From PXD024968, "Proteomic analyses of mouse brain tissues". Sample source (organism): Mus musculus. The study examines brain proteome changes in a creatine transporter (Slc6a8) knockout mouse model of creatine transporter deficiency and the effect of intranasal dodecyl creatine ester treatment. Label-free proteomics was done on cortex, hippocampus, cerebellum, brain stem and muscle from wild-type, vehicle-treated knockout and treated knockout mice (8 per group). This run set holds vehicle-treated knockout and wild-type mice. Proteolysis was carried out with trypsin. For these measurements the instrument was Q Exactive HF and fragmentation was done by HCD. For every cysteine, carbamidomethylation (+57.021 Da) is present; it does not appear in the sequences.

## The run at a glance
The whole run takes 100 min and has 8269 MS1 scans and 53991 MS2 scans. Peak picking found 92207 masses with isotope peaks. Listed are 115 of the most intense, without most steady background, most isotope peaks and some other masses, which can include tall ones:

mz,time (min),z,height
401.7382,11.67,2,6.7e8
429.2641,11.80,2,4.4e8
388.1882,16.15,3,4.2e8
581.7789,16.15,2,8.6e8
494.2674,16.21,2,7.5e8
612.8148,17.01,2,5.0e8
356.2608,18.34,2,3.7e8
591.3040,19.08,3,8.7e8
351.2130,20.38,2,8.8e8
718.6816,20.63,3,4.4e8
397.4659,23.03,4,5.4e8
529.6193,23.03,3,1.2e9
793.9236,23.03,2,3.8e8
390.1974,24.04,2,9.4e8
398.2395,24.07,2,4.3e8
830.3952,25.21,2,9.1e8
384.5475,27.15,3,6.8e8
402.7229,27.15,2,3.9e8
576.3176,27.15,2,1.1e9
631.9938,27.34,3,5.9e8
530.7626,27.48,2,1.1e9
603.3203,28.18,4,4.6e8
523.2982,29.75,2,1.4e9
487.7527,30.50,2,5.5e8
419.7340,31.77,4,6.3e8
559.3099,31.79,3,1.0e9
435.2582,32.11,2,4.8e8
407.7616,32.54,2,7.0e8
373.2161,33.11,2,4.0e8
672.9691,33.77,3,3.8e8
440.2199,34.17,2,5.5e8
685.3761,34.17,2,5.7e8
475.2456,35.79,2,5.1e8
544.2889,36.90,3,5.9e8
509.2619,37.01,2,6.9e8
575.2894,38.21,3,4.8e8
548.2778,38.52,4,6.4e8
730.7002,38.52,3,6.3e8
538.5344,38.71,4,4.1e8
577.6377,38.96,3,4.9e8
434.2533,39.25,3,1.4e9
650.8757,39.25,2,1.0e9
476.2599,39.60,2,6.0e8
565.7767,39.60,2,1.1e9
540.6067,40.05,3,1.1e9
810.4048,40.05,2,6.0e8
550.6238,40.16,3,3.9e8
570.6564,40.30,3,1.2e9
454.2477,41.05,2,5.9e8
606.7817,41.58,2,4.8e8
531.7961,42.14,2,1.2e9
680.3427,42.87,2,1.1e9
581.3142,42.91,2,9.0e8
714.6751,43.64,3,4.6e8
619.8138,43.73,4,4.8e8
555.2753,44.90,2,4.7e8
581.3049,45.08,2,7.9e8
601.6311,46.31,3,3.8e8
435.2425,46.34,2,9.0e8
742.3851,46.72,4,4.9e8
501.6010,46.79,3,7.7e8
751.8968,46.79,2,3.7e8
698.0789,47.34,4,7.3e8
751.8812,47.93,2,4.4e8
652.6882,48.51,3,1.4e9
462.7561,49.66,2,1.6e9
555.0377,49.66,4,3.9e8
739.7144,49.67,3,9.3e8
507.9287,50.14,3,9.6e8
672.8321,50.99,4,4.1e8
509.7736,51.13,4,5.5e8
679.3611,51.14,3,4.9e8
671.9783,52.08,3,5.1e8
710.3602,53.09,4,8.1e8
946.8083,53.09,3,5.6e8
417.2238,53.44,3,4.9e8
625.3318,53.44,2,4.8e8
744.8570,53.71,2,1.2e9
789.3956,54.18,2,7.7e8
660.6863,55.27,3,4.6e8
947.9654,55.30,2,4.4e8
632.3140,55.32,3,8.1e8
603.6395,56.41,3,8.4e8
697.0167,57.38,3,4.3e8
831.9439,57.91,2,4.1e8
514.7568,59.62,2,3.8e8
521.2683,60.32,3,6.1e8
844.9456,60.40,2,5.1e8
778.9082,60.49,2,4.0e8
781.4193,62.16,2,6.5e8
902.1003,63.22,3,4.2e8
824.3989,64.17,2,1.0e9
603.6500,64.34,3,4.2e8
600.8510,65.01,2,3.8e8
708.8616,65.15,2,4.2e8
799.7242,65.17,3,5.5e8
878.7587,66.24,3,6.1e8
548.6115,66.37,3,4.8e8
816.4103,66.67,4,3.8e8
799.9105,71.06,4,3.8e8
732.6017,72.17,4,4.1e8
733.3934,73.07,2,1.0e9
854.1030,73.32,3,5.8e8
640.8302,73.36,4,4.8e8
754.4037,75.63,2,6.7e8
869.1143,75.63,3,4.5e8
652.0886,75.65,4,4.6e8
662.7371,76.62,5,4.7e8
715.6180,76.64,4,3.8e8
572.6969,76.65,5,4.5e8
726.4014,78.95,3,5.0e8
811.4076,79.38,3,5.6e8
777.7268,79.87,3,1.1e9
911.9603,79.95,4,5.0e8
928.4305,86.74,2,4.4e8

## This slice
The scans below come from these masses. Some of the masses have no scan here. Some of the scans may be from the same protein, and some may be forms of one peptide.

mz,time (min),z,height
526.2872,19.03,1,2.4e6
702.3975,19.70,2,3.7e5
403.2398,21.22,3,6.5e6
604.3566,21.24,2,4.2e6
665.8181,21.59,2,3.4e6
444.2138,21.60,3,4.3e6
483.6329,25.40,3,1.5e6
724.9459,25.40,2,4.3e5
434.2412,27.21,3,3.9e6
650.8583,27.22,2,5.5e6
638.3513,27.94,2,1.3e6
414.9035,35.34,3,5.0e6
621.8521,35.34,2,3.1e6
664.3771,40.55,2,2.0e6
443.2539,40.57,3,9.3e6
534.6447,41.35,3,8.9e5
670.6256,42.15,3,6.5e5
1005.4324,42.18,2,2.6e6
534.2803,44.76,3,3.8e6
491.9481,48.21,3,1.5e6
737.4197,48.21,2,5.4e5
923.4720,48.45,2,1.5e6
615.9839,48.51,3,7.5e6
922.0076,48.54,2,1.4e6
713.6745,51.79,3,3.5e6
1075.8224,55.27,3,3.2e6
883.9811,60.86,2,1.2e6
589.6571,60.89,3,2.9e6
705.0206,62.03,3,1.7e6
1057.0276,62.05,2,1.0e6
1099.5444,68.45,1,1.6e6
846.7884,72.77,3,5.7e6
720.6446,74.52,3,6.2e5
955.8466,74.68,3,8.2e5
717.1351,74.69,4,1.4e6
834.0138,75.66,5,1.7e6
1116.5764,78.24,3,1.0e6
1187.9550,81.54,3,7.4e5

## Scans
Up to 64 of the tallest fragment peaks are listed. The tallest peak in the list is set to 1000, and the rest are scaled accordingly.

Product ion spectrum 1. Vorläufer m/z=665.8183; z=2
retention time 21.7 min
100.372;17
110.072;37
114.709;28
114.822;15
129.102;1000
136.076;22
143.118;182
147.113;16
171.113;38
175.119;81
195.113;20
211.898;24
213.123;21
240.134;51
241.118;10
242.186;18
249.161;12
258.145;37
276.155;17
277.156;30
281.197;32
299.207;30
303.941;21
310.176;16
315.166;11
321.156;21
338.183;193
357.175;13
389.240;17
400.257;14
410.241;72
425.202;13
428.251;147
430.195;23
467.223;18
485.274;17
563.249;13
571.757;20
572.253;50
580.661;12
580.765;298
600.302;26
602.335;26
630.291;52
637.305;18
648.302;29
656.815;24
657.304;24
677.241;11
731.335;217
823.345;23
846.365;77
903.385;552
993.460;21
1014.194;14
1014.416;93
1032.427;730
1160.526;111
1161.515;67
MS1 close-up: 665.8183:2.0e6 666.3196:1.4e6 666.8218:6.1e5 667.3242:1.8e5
Possible sequences:
1. GLKEGDTYEYR: 99%
Peak labels:
1032.427  y(8)
903.385  y(7)
580.765  y(9)(2+)
731.335  y(5)
338.183  y(2)
143.118  a(2)
428.251  b(4)
1160.526  y(9)
1014.416  y(8)-H2O
175.119  y(1)
846.365  y(6)
410.241  b(4)-H2O
630.291  y(4)
240.134  int KE-H2O
572.253  y(9)-NH3(2+)
171.113  b(2)
258.145  int KE
281.197  b(3)-H2O
299.207  b(3)
600.302  b(6)
657.304  parent-NH3(2+)
656.815  parent-H2O(2+)
430.195  int KEGD
136.076  immonium Y
321.156  y(2)-NH3
993.460  b(9)
571.757  y(9)-H2O(2+)
467.223  y(3)
637.305  y(10)(2+)
242.186  int LK
485.274  b(5)
400.257  a(4)
315.166  int KEG

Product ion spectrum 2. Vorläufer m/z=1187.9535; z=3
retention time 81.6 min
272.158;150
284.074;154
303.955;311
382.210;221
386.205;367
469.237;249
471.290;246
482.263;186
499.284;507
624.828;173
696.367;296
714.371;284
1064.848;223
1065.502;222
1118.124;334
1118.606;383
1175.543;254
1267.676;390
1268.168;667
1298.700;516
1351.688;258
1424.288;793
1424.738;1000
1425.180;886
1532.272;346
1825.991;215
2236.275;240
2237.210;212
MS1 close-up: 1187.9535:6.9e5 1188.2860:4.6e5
Possible sequences:
1. TAVNISQPSEPSDPVTILAEN[+0.9840]VPPRIELSVEMK: 75%
2. other: 25%
Peak labels:
1424.738  y(26)(2+)
1268.168  y(23)(2+)
1298.700  y(11)
499.284  b(5)
1118.606  y(20)(2+)
386.205  b(4)
1532.272  y(28)(2+)
696.367  b(7)-H2O
714.371  b(7)
471.290  a(5)
1825.991  y(16)
482.263  b(5)-NH3
272.158  b(3)

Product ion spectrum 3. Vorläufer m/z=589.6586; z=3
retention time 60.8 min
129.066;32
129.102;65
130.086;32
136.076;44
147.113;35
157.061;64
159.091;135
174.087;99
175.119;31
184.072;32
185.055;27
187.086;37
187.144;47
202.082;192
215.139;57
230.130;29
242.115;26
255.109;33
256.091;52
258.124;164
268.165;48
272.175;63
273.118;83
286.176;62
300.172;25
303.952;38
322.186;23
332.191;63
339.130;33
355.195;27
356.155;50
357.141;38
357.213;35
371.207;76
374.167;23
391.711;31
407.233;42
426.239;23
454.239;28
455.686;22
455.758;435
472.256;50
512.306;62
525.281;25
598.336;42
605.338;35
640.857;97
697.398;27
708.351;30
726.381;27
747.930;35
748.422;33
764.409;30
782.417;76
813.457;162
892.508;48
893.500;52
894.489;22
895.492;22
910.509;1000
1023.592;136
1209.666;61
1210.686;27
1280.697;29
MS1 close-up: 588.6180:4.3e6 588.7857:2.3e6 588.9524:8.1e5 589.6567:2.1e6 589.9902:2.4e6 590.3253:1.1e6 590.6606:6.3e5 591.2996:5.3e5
Possible sequences:
1. NSATLAWLPPLRDGGAK: 99%
Peak labels:
910.509  y(9)
455.758  y(9)(2+)
202.082  b(2)
258.124  int AW
813.457  y(8)
1023.592  y(10)
159.091  immonium W
174.087  a(2)
640.857  y(12)(2+)
273.118  b(3)
371.207  int LAW
129.102  y(1)-H2O
272.175  int WL-CO
332.191  y(4)
286.176  int ATL
512.306  y(10)(2+)
1209.666  y(11)
215.139  int TL
256.091  b(3)-NH3
356.155  b(4)-H2O
472.256  int TLAW
892.508  y(9)-H2O
268.165  int ATL-H2O
187.144  int TL-CO
407.233  y(8)(2+)
357.141  b(4)-NH3
147.113  y(1)
357.213  int ATLA
747.930  y(14)(2+)
605.338  y(11)(2+)
255.109  b(3)-H2O
130.086  y(1)-NH3
184.072  b(2)-H2O
129.066  int GA
230.130  int AW-CO
1280.697  y(12)
185.055  b(2)-NH3
697.398  y(13)(2+)
300.172  int WL
374.167  b(4)

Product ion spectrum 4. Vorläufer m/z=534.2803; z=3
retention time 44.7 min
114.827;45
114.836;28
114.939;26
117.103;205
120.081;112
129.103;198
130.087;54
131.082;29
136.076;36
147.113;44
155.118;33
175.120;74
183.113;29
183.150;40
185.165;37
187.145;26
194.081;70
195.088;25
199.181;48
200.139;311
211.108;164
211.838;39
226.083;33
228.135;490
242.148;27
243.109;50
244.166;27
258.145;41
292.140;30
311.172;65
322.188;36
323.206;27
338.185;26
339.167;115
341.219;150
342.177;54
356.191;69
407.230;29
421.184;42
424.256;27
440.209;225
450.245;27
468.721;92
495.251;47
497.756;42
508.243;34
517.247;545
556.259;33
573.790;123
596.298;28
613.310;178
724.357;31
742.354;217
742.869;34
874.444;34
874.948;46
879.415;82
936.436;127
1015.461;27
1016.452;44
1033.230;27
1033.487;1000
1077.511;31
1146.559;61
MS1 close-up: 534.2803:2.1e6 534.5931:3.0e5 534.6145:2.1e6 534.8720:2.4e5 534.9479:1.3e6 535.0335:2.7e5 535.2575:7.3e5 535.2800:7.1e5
Possible sequences:
1. VQNLLPGHEYQFR: 99%
Peak labels:
1033.487  y(8)
517.247  y(8)(2+)
228.135  b(2)
200.139  a(2)
440.209  y(6)(2+)
742.354  y(5)
613.310  y(4)
211.108  b(2)-NH3
341.219  int NLL
936.436  y(7)
573.790  y(9)(2+)
120.081  immonium F
468.721  y(7)(2+)
879.415  y(6)
175.120  y(1)
356.191  int QNL
342.177  b(3)
243.109  int QN
1016.452  y(8)-NH3
421.184  int PGHE
136.076  immonium Y
322.188  y(2)
508.243  y(8)-H2O(2+)
742.869  y(12)-NH3(2+)
292.140  int PGH
450.245  y(3)
195.088  int GH

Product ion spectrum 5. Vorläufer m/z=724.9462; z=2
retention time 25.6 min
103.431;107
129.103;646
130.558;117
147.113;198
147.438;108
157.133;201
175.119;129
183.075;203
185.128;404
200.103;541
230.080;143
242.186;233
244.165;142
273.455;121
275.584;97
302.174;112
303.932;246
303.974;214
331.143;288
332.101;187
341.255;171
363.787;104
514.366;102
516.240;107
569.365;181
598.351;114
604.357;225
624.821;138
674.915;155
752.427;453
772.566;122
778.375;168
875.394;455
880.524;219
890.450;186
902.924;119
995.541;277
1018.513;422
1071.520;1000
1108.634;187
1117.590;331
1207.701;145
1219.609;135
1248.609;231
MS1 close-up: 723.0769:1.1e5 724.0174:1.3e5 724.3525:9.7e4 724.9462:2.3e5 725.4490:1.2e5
Possible sequences:
1. LKVLDKPGPPASVK: 99%
Peak labels:
129.103  y(1)-H2O
752.427  y(8)
995.541  y(10)
242.186  b(2)
604.357  y(12)(2+)
880.524  y(9)
147.113  y(1)
1108.634  y(11)
569.365  b(5)
341.255  b(3)
1207.701  y(12)
598.351  y(6)

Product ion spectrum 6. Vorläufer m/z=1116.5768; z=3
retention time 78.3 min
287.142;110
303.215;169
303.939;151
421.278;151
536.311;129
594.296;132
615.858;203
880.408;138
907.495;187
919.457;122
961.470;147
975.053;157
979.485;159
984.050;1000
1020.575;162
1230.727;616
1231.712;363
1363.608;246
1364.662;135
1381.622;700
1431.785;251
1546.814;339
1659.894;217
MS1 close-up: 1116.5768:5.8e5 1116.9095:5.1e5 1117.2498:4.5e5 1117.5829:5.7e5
Possible sequences:
1. EVSKDSAYVTWDPPIIDGGSPIINYVVEKR: 90%
Peak labels:
984.050  y(18)(2+)
1381.622  b(12)
1230.727  y(10)
1546.814  y(14)
1431.785  y(13)
1363.608  b(12)-H2O
1659.894  y(15)
615.858  y(10)(2+)
907.495  y(7)
303.215  y(2)
1020.575  y(8)
979.485  b(9)
975.053  y(18)-H2O(2+)
421.278  int PPII
961.470  b(9)-H2O
880.408  b(8)

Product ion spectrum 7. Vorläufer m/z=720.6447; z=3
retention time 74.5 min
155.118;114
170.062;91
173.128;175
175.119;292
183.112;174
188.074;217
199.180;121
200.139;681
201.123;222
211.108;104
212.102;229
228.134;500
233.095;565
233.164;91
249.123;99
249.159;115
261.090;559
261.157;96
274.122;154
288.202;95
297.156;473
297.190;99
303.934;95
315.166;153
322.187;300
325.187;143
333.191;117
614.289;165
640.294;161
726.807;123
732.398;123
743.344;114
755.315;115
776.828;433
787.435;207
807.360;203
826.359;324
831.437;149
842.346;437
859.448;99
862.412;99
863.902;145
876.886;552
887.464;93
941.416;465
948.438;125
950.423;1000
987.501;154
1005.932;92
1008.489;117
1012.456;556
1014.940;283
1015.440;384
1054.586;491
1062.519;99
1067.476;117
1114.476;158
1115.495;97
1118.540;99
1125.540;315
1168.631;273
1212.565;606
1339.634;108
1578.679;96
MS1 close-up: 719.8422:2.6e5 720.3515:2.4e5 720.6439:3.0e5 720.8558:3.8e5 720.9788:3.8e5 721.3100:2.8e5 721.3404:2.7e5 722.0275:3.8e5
Possible sequences:
1. MEFTVTSLDENQEYEFR, carrying a sodium ion in place of a proton (+21.982 Da) at an undetermined site: 90%
Peak labels:
950.423  y(15)(2+)
233.095  a(2)
261.090  b(2)
876.886  y(14)(2+)
941.416  y(15)-H2O(2+)
776.828  y(12)(2+)
1015.440  y(16)(2+) M+1
826.359  y(13)(2+)
322.187  y(2)
175.119  y(1)
1014.940  y(16)(2+)
614.289  y(4)
1114.476  y(8)
1005.932  y(16)-H2O(2+)

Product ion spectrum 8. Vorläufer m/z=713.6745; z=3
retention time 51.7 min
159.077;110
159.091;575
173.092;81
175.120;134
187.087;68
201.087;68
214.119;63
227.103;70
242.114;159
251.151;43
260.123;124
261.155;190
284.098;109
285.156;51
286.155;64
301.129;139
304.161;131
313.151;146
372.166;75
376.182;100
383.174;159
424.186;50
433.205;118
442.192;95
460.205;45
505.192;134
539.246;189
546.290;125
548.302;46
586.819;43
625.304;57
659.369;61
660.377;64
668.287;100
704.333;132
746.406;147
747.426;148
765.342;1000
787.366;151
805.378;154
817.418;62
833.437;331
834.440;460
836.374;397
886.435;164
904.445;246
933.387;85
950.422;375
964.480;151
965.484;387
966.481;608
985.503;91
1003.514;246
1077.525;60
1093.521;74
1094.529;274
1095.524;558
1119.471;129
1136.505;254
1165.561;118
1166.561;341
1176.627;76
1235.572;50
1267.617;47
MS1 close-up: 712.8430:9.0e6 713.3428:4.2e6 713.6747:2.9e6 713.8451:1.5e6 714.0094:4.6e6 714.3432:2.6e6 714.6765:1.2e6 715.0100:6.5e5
Possible sequences:
1. VSKEEMTVVWNAPEYDGGK: 99%
Peak labels:
765.342  y(7)
159.091  immonium W
836.374  y(8)
950.422  y(9)
1136.505  y(10)
904.445  b(8)
1003.514  b(9)
261.155  y(3)
539.246  y(5)
886.435  b(8)-H2O
383.174  y(7)(2+)
805.378  b(7)
787.366  b(7)-H2O
301.129  int WN
505.192  int PEYD
704.333  b(6)
1119.471  y(10)-NH3
376.182  y(4)
668.287  y(6)
985.503  b(9)-H2O
933.387  y(9)-NH3
372.166  int WNA
227.103  int PE
286.155  int VW
1235.572  y(11)
Probably mixed in: TGTAEMSSILEER (2+, m/z 712.34): b(2) 159.077, y(1) 175.120, b(3) 260.123, y(2) 304.161, y(3) 433.205, b(5) 460.205, y(4) 546.290, y(5) 659.369, y(6) 746.406, y(7) 833.437, y(8) 964.480, y(9) 1093.521

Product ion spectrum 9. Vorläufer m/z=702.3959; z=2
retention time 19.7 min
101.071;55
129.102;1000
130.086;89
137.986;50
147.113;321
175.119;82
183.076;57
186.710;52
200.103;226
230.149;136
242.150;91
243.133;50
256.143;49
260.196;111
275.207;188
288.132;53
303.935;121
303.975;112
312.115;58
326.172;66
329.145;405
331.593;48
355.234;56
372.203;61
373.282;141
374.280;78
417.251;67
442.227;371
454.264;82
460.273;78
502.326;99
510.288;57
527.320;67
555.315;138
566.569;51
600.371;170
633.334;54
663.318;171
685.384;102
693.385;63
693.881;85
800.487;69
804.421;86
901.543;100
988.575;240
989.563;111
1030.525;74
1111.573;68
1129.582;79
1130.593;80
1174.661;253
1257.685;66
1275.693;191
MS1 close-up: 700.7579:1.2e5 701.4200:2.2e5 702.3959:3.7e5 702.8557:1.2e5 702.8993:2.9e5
Possible sequences:
1. KTWSTVTPEVKK: 99%
Peak labels:
129.102  y(1)-H2O
147.113  y(1)
1174.661  y(10)
988.575  y(9)
1275.693  y(11)
275.207  y(2)
600.371  y(5)
230.149  b(2)
901.543  y(8)
130.086  y(1)-NH3
804.421  b(7)
693.881  parent-NH3(2+)
454.264  int PEVK
1130.593  b(10) M+1
1129.582  b(10)
374.280  y(3)
1030.525  b(9)
800.487  y(7)
1111.573  b(10)-H2O
1257.685  b(11)
326.172  int PEV
693.385  parent-H2O(2+)

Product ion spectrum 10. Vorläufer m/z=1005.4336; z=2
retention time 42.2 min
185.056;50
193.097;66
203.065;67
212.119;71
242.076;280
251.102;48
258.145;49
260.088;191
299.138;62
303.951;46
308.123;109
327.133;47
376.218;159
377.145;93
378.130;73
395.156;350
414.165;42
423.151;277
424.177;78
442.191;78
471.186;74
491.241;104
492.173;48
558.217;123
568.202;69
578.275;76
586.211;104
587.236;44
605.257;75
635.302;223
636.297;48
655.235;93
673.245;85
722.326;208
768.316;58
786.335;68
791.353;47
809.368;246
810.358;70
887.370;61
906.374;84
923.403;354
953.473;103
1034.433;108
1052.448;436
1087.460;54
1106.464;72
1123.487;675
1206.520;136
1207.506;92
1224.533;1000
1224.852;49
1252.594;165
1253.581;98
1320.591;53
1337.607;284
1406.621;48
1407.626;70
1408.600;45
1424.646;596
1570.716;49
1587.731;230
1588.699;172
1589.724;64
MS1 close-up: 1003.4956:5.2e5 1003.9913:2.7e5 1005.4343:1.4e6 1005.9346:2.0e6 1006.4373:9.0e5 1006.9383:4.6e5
Possible sequences:
1. DSGYYSLTAENSSGSDTQK: 99%
Peak labels:
1224.533  y(12)
1123.487  y(11)
1424.646  y(14)
1052.448  y(10)
923.403  y(9)
395.156  a(4)
1337.607  y(13)
242.076  b(3)-H2O
423.151  b(4)
809.368  y(8)
1587.731  y(15)
635.302  y(6)
722.326  y(7)
260.088  b(3)
376.218  y(3)
1206.520  y(12)-H2O
558.217  a(5)
308.123  int SGY
1034.433  y(10)-H2O
586.211  b(5)
491.241  y(4)
655.235  b(6)-H2O
1207.506  y(12)-NH3
673.245  b(6)
906.374  y(9)-NH3
578.275  y(5)
471.186  int SGYY
1106.464  y(11)-NH3
1407.626  y(14)-NH3
568.202  b(5)-H2O
786.335  b(7)
203.065  b(2)
299.138  int YY-CO
887.370  b(8)
768.316  b(7)-H2O
1087.460  b(10)
1320.591  y(13)-NH3
185.056  b(2)-H2O
258.145  y(2)-NH3
251.102  int YS
1406.621  y(14)-H2O
327.133  int YY
791.353  y(8)-H2O
414.165  int YYS

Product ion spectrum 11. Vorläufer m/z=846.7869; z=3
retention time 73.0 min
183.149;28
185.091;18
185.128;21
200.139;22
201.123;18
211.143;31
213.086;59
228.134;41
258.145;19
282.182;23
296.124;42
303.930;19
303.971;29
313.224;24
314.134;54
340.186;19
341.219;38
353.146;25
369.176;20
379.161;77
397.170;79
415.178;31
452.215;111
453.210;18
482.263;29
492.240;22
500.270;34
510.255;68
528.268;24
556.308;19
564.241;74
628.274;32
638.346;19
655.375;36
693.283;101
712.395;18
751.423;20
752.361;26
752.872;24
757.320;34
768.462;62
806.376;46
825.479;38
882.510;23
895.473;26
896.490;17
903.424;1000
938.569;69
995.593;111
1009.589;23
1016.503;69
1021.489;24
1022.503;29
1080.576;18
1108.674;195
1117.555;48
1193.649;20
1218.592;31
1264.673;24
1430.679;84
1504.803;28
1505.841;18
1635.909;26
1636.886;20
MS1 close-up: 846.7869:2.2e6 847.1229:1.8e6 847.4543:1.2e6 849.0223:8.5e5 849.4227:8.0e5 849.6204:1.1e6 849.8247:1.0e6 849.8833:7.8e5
Possible sequences:
1. VKAENIIGLGLPDTTIPIECQEK: 99%
Peak labels:
903.424  y(7)
1108.674  b(11)
452.215  y(7)(2+)
995.593  b(10)
693.283  y(5)
1430.679  y(12)
564.241  y(4)
1016.503  y(8)
938.569  b(9)
768.462  b(7)
213.086  int PD
314.134  int PDT
1117.555  y(9)
806.376  y(6)
296.124  int PDT-H2O
228.134  int NI
341.219  int NII
825.479  b(8)
655.375  b(6)
757.320  int PIECQE
628.274  int PIECQ
211.143  b(2)-NH3
1218.592  y(10)
415.178  int PDTT
1635.909  b(16)
528.268  int PDTTI
282.182  b(3)-NH3
200.139  int KA
751.423  b(7)-NH3
258.145  y(2)-H2O
638.346  b(6)-NH3
340.186  int PIE
1505.841  b(15)-NH3
185.091  int PD-CO

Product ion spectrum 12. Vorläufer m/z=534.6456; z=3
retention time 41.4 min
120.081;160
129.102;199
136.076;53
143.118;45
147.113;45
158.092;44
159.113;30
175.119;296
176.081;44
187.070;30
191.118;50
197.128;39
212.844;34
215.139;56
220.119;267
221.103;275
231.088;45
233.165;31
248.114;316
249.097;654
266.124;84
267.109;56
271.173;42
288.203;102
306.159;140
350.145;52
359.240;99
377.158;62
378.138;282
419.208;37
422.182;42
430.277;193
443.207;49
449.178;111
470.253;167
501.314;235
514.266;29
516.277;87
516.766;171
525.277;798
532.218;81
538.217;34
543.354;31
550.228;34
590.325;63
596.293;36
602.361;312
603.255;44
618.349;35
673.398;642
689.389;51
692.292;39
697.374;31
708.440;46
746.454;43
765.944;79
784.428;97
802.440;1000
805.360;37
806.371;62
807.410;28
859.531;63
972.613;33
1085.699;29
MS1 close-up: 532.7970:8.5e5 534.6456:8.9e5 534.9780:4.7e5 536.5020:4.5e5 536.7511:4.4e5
Possible sequences:
1. ADGSSVLIIKDVTRK: 90%
Peak labels:
129.102  y(1)-H2O
430.277  y(7)(2+)
765.944  y(14)(2+)
859.531  y(7)
708.440  y(13)(2+)
147.113  y(1)
746.454  y(6)
618.349  y(5)
972.613  y(8)
543.354  y(9)(2+)
187.070  b(2)
1085.699  y(9)

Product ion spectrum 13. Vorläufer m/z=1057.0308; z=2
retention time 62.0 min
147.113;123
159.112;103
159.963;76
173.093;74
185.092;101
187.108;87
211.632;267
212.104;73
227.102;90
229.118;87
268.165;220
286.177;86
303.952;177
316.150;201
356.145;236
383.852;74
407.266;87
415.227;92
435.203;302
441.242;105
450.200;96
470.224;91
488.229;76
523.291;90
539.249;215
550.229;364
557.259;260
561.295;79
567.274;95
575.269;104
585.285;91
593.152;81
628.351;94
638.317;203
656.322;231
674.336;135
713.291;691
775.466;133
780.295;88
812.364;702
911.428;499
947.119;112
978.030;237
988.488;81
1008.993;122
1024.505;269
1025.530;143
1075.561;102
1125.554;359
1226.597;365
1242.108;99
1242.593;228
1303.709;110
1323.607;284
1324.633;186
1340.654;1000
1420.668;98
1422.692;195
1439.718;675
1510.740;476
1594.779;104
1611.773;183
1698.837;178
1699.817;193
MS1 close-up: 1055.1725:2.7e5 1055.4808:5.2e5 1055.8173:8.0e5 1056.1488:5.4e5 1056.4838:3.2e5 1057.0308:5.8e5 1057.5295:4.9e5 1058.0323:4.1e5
Possible sequences:
1. VSVESTAVNTTLVVYDCQK: 99%
Peak labels:
1340.654  y(11)
812.364  y(6)
713.291  y(5)
1439.718  y(12)
911.428  y(7)
1510.740  y(13)
1226.597  y(10)
550.229  y(4)
1125.554  y(9)
435.203  y(3)
1323.607  y(11)-NH3
1024.505  y(8)
656.322  b(7)-H2O
268.165  b(3)-H2O
316.150  int SVE
1422.692  y(12)-NH3
1698.837  y(15)
674.336  b(7)
147.113  y(1)
1594.779  y(14)-NH3
159.112  a(2)
415.227  b(4)
585.285  b(6)-H2O
187.108  b(2)
229.118  int VE
286.177  b(3)
988.488  b(10)
173.093  int TA

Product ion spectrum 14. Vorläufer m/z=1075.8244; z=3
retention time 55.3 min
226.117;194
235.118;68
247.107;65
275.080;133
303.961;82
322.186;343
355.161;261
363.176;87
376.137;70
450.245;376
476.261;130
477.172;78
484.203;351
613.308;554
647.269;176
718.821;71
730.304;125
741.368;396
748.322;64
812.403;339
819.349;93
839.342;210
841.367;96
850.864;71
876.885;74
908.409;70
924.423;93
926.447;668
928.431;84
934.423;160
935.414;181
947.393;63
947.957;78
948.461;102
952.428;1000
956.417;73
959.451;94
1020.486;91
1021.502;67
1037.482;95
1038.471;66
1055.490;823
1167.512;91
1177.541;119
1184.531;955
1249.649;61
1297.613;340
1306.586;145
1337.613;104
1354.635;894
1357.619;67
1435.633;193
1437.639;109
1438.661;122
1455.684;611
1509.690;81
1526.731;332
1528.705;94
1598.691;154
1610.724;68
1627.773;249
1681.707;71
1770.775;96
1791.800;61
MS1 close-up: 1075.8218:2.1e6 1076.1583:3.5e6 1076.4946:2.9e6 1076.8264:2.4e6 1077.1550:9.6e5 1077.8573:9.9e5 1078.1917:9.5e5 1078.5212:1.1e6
Possible sequences:
1. CNTTPHQIPQEEYTATGLEENAQYQFR: 99%
Peak labels:
952.428  b(8)
1184.531  y(9)
1354.635  y(11)
1055.490  y(8)
926.447  y(7)
1455.684  y(12)
613.308  y(4)
741.368  y(5)
450.245  y(3)
484.203  int PQEE
322.186  y(2)
1297.613  y(10)
812.403  y(6)
1526.731  y(13)
355.161  int PQE
1627.773  y(14)
839.342  b(7)
226.117  int PQ
1435.633  b(12)
647.269  int PQEEY
934.423  b(8)-H2O
1598.691  b(13)
1306.586  b(11)
275.080  b(2)
476.261  int PHQI
1438.661  y(12)-NH3
1177.541  b(10)
1337.613  y(11)-NH3
1770.775  b(15)
841.367  b(14)-H2O(2+)
1037.482  y(8)-H2O
1167.512  y(9)-NH3
363.176  int PHQ
1509.690  y(13)-NH3
477.172  b(4)
876.885  b(15)-H2O(2+)
956.417  b(17)-NH3(2+)
235.118  int PH
1038.471  y(8)-NH3

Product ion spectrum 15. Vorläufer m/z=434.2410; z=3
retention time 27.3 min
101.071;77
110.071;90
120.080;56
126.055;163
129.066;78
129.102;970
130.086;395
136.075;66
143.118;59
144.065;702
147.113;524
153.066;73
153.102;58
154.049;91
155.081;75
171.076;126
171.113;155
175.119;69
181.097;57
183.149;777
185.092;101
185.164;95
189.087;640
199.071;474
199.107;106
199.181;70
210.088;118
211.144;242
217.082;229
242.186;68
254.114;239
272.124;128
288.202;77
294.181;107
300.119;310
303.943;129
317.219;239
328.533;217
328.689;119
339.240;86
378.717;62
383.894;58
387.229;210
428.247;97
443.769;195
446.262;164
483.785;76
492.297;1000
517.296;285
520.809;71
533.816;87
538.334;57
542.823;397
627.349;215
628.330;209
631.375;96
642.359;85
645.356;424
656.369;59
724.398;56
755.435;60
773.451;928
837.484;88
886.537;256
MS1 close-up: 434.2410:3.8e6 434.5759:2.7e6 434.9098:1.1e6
Possible sequences:
1. DTTPIKQAEGIK: 99%
Peak labels:
492.297  y(9)(2+)
129.102  y(1)-H2O
773.451  y(7)
183.149  int PI-CO
189.087  a(2)
147.113  y(1)
199.071  b(2)-H2O
645.356  y(6)
542.823  y(10)(2+)
130.086  y(1)-NH3
300.119  b(3)-H2O
517.296  y(5)
886.537  y(8)
211.144  int PI
317.219  y(3)
217.082  b(2)
328.533  y(9)(3+)
627.349  y(6)-H2O
387.229  y(7)(2+)
628.330  y(6)-NH3
443.769  y(8)(2+)
446.262  y(4)
171.113  int GI
199.107  int TP
428.247  y(4)-H2O
533.816  y(10)-H2O(2+)
339.240  int PIK
101.071  immonium Q
483.785  y(9)-NH3(2+)
242.186  y(2)-H2O
378.717  y(7)-NH3(2+)
755.435  y(7)-H2O
143.118  int GI-CO
538.334  int PIKQA
181.097  int TP-H2O

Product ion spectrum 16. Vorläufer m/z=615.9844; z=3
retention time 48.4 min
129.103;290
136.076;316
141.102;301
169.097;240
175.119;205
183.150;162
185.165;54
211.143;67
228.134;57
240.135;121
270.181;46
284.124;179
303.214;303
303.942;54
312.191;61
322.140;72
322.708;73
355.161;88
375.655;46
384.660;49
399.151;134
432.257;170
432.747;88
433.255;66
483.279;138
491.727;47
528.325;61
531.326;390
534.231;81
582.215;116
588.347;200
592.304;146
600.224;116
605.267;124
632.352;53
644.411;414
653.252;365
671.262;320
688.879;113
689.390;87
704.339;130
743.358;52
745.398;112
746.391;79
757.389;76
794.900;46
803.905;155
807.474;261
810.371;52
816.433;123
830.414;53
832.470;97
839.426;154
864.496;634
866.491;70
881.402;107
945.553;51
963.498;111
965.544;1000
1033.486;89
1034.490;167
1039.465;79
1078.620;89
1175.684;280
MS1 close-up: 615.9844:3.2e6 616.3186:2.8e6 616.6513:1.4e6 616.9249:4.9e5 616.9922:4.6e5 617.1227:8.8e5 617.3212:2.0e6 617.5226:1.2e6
Possible sequences:
1. APADDGGSPITGYLVEKR: 98%
Peak labels:
965.544  y(8)
864.496  y(7)
644.411  y(5)
531.326  y(4)
653.252  b(8)-H2O
671.262  b(8)
136.076  immonium Y
303.214  y(2)
141.102  a(2)
1175.684  y(10)
807.474  y(6)
169.097  b(2)
175.119  y(1)
588.347  y(10)(2+)
284.124  int PAD
432.257  y(3)
183.150  int PI-CO
803.905  y(15)(2+)
839.426  y(16)(2+)
592.304  y(17)(3+)
483.279  y(8)(2+)
399.151  int PADD
240.135  b(3)
688.879  y(13)(2+)
881.402  b(10)
1078.620  y(9)
432.747  y(7)(2+)
355.161  b(4)
746.391  y(14)(2+)
1039.465  b(12)
322.708  y(5)(2+)
322.140  int TGY
211.143  int PI
312.191  int PIT
830.414  y(16)-H2O(2+)
794.900  y(15)-H2O(2+)

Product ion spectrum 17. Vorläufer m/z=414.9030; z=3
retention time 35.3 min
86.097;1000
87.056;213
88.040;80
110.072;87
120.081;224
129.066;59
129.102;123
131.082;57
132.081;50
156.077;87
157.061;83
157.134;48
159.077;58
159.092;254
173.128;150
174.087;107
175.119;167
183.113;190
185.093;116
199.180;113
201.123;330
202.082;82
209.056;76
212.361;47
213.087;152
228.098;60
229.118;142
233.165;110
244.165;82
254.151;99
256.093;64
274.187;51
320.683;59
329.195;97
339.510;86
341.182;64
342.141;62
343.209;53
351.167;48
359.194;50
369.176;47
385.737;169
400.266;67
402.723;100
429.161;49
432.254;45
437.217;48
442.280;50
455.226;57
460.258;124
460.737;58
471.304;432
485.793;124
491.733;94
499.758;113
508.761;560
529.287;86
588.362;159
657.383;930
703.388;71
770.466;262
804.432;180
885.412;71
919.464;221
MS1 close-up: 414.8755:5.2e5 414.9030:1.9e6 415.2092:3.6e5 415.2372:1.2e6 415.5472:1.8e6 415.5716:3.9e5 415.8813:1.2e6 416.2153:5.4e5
Possible sequences:
1. NSASLIWARPK: 99%
Peak labels:
86.097  immonium L/I
657.383  y(5)
471.304  y(4)
201.123  int SL
770.466  y(6)
159.092  immonium W
87.056  a(1)
183.113  int SL-H2O
385.737  y(6)(2+)
173.128  int SL-CO
485.793  y(8)(2+)
129.102  y(1)-H2O
174.087  a(2)
329.195  y(5)(2+)
244.165  y(2)
202.082  b(2)
400.266  y(3)
256.093  b(3)-NH3
342.141  b(4)-H2O
320.683  y(5)-NH3(2+)
159.077  int SA
455.226  b(5)-H2O
131.082  int SA-CO
359.194  int SASL
442.280  y(7)(2+)
Probably mixed in: LDPDTDKWVR (3+, m/z 415.55): y(1) 175.119, b(2) 229.118, y(2) 274.187, y(4) 588.362, y(5) 703.388, y(6) 804.432, y(7) 919.464

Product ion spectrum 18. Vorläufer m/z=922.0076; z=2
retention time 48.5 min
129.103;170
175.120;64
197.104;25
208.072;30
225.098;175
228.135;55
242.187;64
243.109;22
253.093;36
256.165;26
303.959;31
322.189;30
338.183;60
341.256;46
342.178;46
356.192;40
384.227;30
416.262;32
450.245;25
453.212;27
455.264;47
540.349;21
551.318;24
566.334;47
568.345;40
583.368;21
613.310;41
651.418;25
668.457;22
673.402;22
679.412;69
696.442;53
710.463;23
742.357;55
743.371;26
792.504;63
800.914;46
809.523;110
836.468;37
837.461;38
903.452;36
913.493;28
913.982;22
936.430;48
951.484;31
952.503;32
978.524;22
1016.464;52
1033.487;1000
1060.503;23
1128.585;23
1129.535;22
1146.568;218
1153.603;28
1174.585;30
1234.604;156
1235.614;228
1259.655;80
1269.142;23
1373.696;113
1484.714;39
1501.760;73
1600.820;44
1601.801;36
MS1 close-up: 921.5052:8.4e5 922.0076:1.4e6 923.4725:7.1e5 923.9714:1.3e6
Possible sequences:
1. LKVQNLLPGHEYQFR with an M+1 precursor: 99%
Peak labels:
1033.487  y(8)
1146.568  y(9)
1373.696  y(11)
809.523  b(7)
1259.655  y(10)
1501.760  y(12)
679.412  b(6)-NH3
175.120  y(1)
242.187  b(2)
792.504  b(7)-NH3
228.135  int VQ
742.357  y(5)
696.442  b(6)
1016.464  y(8)-NH3
936.430  y(7)
455.264  int VQNL
566.334  b(5)-NH3
800.914  y(13)(2+)
341.256  b(3)
342.178  int VQN
1600.820  y(13)
613.310  y(4)
356.192  int QNL
1484.714  y(12)-NH3
322.189  y(2)
450.245  y(3)
243.109  int QN
1129.535  y(9)-NH3

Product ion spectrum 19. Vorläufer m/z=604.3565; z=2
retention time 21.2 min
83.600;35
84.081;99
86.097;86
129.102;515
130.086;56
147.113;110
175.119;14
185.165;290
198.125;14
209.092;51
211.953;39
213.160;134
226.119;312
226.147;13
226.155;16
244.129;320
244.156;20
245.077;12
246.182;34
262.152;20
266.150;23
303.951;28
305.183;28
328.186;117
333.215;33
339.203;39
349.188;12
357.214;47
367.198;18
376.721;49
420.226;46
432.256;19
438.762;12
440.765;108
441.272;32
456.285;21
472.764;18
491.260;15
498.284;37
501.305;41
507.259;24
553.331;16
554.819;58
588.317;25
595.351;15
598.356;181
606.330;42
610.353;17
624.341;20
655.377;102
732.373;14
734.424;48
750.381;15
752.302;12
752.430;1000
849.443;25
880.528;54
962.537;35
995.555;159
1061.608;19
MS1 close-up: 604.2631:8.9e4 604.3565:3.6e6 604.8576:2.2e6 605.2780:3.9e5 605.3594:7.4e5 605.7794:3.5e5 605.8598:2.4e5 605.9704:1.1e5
Compared with scan 5, the neutral mass is about 241.18 Da lighter. Shared peaks include scan 5's y(1), y(6), y(8), y(9) and y(10). Moved by the same mass: that scan's b(5) to 328.186 (b(3) here).
Possible sequences:
1. VLDKPGPPASVK: 99%
Peak labels:
752.430  y(8)
129.102  y(1)-H2O
244.129  int DK
185.165  a(2)
598.356  y(6)
995.555  y(10)
213.160  b(2)
328.186  b(3)
147.113  y(1)
440.765  y(9)(2+)
655.377  y(7)
84.081  immonium K-NH3
86.097  immonium L/I
554.819  y(11)(2+)
130.086  y(1)-NH3
880.528  y(9)
376.721  y(8)(2+)
734.424  y(8)-H2O
357.214  int LDK
420.226  int PGPPA
501.305  y(5)
498.284  y(10)(2+)
962.537  b(10)
246.182  y(2)
333.215  y(3)
507.259  int PGPPAS
266.150  int PPA
456.285  b(4)
1061.608  b(11)
432.256  y(9)-NH3(2+)
472.764  b(10)-H2O(2+)
610.353  b(6)
226.155  int KP
553.331  b(5)
595.351  parent-H2O(2+)
349.188  int PGPP

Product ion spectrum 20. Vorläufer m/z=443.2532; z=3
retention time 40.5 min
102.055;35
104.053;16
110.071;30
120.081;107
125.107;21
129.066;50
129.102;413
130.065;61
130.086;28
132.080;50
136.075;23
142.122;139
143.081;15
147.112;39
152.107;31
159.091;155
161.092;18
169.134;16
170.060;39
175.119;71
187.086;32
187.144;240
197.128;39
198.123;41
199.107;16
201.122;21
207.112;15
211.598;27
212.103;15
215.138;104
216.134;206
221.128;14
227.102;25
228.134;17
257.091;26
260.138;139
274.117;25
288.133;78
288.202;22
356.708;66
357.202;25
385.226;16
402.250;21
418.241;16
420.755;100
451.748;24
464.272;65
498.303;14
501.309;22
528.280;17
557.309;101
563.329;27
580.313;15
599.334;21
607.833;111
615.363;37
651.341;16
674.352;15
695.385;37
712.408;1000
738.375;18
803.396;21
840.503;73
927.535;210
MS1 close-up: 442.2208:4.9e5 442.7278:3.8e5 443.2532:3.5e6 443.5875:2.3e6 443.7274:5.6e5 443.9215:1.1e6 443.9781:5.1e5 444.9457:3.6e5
Possible sequences:
1. ITWSKPNVNLR: 99%
Peak labels:
712.408  y(6)
187.144  a(2)
927.535  y(8)
216.134  int SK
159.091  immonium W
260.138  int TW-CO
607.833  y(10)(2+)
215.138  b(2)
557.309  y(9)(2+)
420.755  y(7)(2+)
288.133  int TW
840.503  y(7)
175.119  y(1)
356.708  y(6)(2+)
464.272  y(8)(2+)
198.123  int SK-H2O
197.128  b(2)-H2O
695.385  b(6)-H2O
274.117  int WS
357.202  b(6)(2+)
288.202  y(2)
501.309  y(4)
228.134  int NL
212.103  int PN

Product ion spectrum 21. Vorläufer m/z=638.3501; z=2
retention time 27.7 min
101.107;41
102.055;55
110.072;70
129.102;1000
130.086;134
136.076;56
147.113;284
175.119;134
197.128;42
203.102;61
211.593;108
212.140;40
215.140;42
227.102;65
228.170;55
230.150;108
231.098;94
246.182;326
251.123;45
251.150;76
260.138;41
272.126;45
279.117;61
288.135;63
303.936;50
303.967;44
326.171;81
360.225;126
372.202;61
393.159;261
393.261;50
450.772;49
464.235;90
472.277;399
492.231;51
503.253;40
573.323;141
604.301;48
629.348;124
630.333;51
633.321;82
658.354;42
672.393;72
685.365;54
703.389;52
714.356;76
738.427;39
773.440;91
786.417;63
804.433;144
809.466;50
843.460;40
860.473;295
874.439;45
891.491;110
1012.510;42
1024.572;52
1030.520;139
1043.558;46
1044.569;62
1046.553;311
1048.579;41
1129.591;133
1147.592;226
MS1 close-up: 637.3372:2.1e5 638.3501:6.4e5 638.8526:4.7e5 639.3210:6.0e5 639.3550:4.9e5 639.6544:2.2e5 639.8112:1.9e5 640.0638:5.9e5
Relative to scan 9, the neutral mass is about 128.09 Da lighter. Shared peaks include scan 9's b(2), b(7), b(9), b(10) and y(1). Shifted by that mass: scan 9's y(3) to 246.182 (y(2) here), y(5) to 472.277 (y(4) here), y(7) to 672.393 (y(6) here), y(8) to 773.440 (y(7) here), y(9) to 860.473 (y(8) here).
Possible sequences:
1. KTWSTVTPEVK: 99%
Peak labels:
129.102  y(1)-H2O
472.277  y(4)
246.182  y(2)
1046.553  y(9)
860.473  y(8)
147.113  y(1)
1147.592  y(10)
804.433  b(7)
573.323  y(5)
1030.520  b(9)
130.086  y(1)-NH3
1129.591  b(10)
629.348  parent-H2O(2+)
230.150  b(2)
773.440  y(7)
326.171  int PEV
672.393  y(6)
227.102  int PE
786.417  b(7)-H2O
288.135  int TW
102.055  immonium E
228.170  y(2)-H2O
685.365  b(6)-H2O
1012.510  b(9)-H2O
260.138  int TW-CO
101.107  a(1)
212.140  b(2)-H2O

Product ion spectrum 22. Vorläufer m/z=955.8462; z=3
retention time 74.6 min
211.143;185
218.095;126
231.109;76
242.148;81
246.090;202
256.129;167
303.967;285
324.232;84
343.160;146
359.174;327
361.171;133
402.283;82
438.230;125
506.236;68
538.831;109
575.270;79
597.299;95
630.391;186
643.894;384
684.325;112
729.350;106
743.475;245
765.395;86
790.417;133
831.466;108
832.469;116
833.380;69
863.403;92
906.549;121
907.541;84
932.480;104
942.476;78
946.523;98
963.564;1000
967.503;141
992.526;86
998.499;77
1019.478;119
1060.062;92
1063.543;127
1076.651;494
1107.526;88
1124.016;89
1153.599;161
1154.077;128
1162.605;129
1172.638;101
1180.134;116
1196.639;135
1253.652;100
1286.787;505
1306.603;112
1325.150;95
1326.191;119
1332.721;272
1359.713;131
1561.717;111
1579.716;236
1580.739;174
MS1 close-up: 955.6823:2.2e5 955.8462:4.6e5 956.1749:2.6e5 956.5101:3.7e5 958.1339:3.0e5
Possible sequences:
1. SSVSLSWGKPAYDGGSPIIGYLVEVKR: 90%
Peak labels:
963.564  y(8)
1286.787  y(11)
1076.651  y(9)
643.894  y(11)(2+)
743.475  y(6)
1579.716  b(16)
630.391  y(5)
211.143  int PI
256.129  b(3)-H2O
343.160  b(4)-H2O
1196.639  y(22)(2+)
361.171  b(4)
906.549  y(7)
1561.717  b(16)-H2O
538.831  y(9)(2+)
729.350  b(7)-H2O
932.480  b(9)
946.523  y(8)-NH3
1060.062  y(20)(2+)
402.283  y(3)

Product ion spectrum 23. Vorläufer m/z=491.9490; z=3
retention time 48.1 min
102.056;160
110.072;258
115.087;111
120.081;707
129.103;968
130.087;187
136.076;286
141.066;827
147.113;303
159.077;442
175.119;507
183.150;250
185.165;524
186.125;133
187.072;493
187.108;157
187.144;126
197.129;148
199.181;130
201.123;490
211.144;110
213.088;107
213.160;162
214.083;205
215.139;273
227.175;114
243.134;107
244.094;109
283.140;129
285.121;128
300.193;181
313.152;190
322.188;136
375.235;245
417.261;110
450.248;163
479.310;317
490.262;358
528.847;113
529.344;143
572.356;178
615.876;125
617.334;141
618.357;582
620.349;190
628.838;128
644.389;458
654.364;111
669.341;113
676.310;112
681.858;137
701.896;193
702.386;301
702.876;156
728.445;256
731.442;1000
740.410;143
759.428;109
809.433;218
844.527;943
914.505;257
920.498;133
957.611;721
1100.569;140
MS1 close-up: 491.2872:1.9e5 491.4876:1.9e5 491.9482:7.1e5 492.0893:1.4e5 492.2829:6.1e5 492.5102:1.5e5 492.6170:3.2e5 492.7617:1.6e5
Against scan 12, the neutral mass is about 128.09 Da lighter. Shared peaks include that scan's b(2). Moved by the same mass: that scan's y(5) to 490.262 (y(4) here), y(6) to 618.357 (y(5) here), y(7) to 731.442 (y(6) here), y(8) to 844.527 (y(7) here), y(9) to 957.611 (y(8) here).
Possible sequences:
1. ADGSSVLIIKDVTR: 99%
Peak labels:
731.442  y(6)
844.527  y(7)
957.611  y(8)
618.357  y(5)
175.119  y(1)
187.072  b(2)
644.389  y(12)(2+)
159.077  a(2)
490.262  y(4)
479.310  y(8)(2+)
375.235  y(3)
701.896  y(13)(2+)
300.193  int SVL
572.356  y(10)(2+)
529.344  y(9)(2+) M+1
615.876  y(11)(2+)
528.847  y(9)(2+)
244.094  b(3)

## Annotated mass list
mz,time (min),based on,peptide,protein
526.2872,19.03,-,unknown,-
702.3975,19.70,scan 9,KTWSTVTPEVKK,Ttn
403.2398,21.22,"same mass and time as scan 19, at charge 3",VLDKPGPPASVK,Ttn
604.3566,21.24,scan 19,VLDKPGPPASVK,Ttn
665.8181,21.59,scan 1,GLKEGDTYEYR,Ttn
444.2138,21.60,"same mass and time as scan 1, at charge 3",GLKEGDTYEYR,Ttn
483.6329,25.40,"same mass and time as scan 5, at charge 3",LKVLDKPGPPASVK,Ttn
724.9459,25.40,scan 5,LKVLDKPGPPASVK,Ttn
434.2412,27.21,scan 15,DTTPIKQAEGIK,Ttn
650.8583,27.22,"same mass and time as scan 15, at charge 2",DTTPIKQAEGIK,Ttn
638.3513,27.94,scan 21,KTWSTVTPEVK,Ttn
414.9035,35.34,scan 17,NSASLIWARPK,Ttn
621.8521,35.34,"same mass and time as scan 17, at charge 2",NSASLIWARPK,Ttn
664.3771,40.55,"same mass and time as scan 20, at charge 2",ITWSKPNVNLR,Ttn
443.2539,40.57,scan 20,ITWSKPNVNLR,Ttn
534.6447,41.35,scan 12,ADGSSVLIIKDVTRK,Ttn
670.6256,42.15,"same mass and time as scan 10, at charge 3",DSGYYSLTAENSSGSDTQK,Ttn
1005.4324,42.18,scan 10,DSGYYSLTAENSSGSDTQK,Ttn
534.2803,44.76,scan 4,VQNLLPGHEYQFR,Ttn
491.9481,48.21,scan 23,ADGSSVLIIKDVTR,Ttn
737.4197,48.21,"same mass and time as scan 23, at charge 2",ADGSSVLIIKDVTR,Ttn
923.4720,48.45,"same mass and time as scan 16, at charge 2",APADDGGSPITGYLVEKR,Ttn
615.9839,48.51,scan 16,APADDGGSPITGYLVEKR,Ttn
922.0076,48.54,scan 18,LKVQNLLPGHEYQFR with an M+1 precursor,Ttn
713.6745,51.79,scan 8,VSKEEMTVVWNAPEYDGGK,Ttn
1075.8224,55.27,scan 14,CNTTPHQIPQEEYTATGLEENAQYQFR,Ttn
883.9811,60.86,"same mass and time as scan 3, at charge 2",NSATLAWLPPLRDGGAK,Ttn
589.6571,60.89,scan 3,NSATLAWLPPLRDGGAK,Ttn
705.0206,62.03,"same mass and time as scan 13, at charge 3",VSVESTAVNTTLVVYDCQK,Ttn
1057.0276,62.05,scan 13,VSVESTAVNTTLVVYDCQK,Ttn
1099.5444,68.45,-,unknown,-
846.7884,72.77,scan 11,VKAENIIGLGLPDTTIPIECQEK,Ttn
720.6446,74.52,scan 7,MEFTVTSLDENQEYEFR with a sodium ion in place of a proton (+21.982 Da); the site is not settled,Ttn
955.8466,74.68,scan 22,SSVSLSWGKPAYDGGSPIIGYLVEVKR,Ttn
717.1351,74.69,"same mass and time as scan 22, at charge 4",SSVSLSWGKPAYDGGSPIIGYLVEVKR,Ttn
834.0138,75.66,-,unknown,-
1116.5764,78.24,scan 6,EVSKDSAYVTWDPPIIDGGSPIINYVVEKR,Ttn
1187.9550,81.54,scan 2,TAVNISQPSEPSDPVTILAEN[+0.9840]VPPRIELSVEMK (uncertain),"Ttn, if the peptide is right"

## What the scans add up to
- Scans 1, 3, 4, 5, 6, 7, 8, 9, 10, 11, 12, 13, 14, 15, 16, 17, 18, 19, 20, 21, 22 and 23: 22 peptides of Titin (Ttn, A2ASS6). These scans cover residues 18569-18579, 19271-19293, 20196-20214, 20244-20258, 20349-20365, 20532-20543, 20602-20618, 20739-20772, 20993-21003, 21028-21054, 21121-21132, 21172-21185, 21299-21316, 21392-21418, 21514-21524, 21586-21615 and 21818-21836 of its 35213 residues. Scan 2 may belong here too.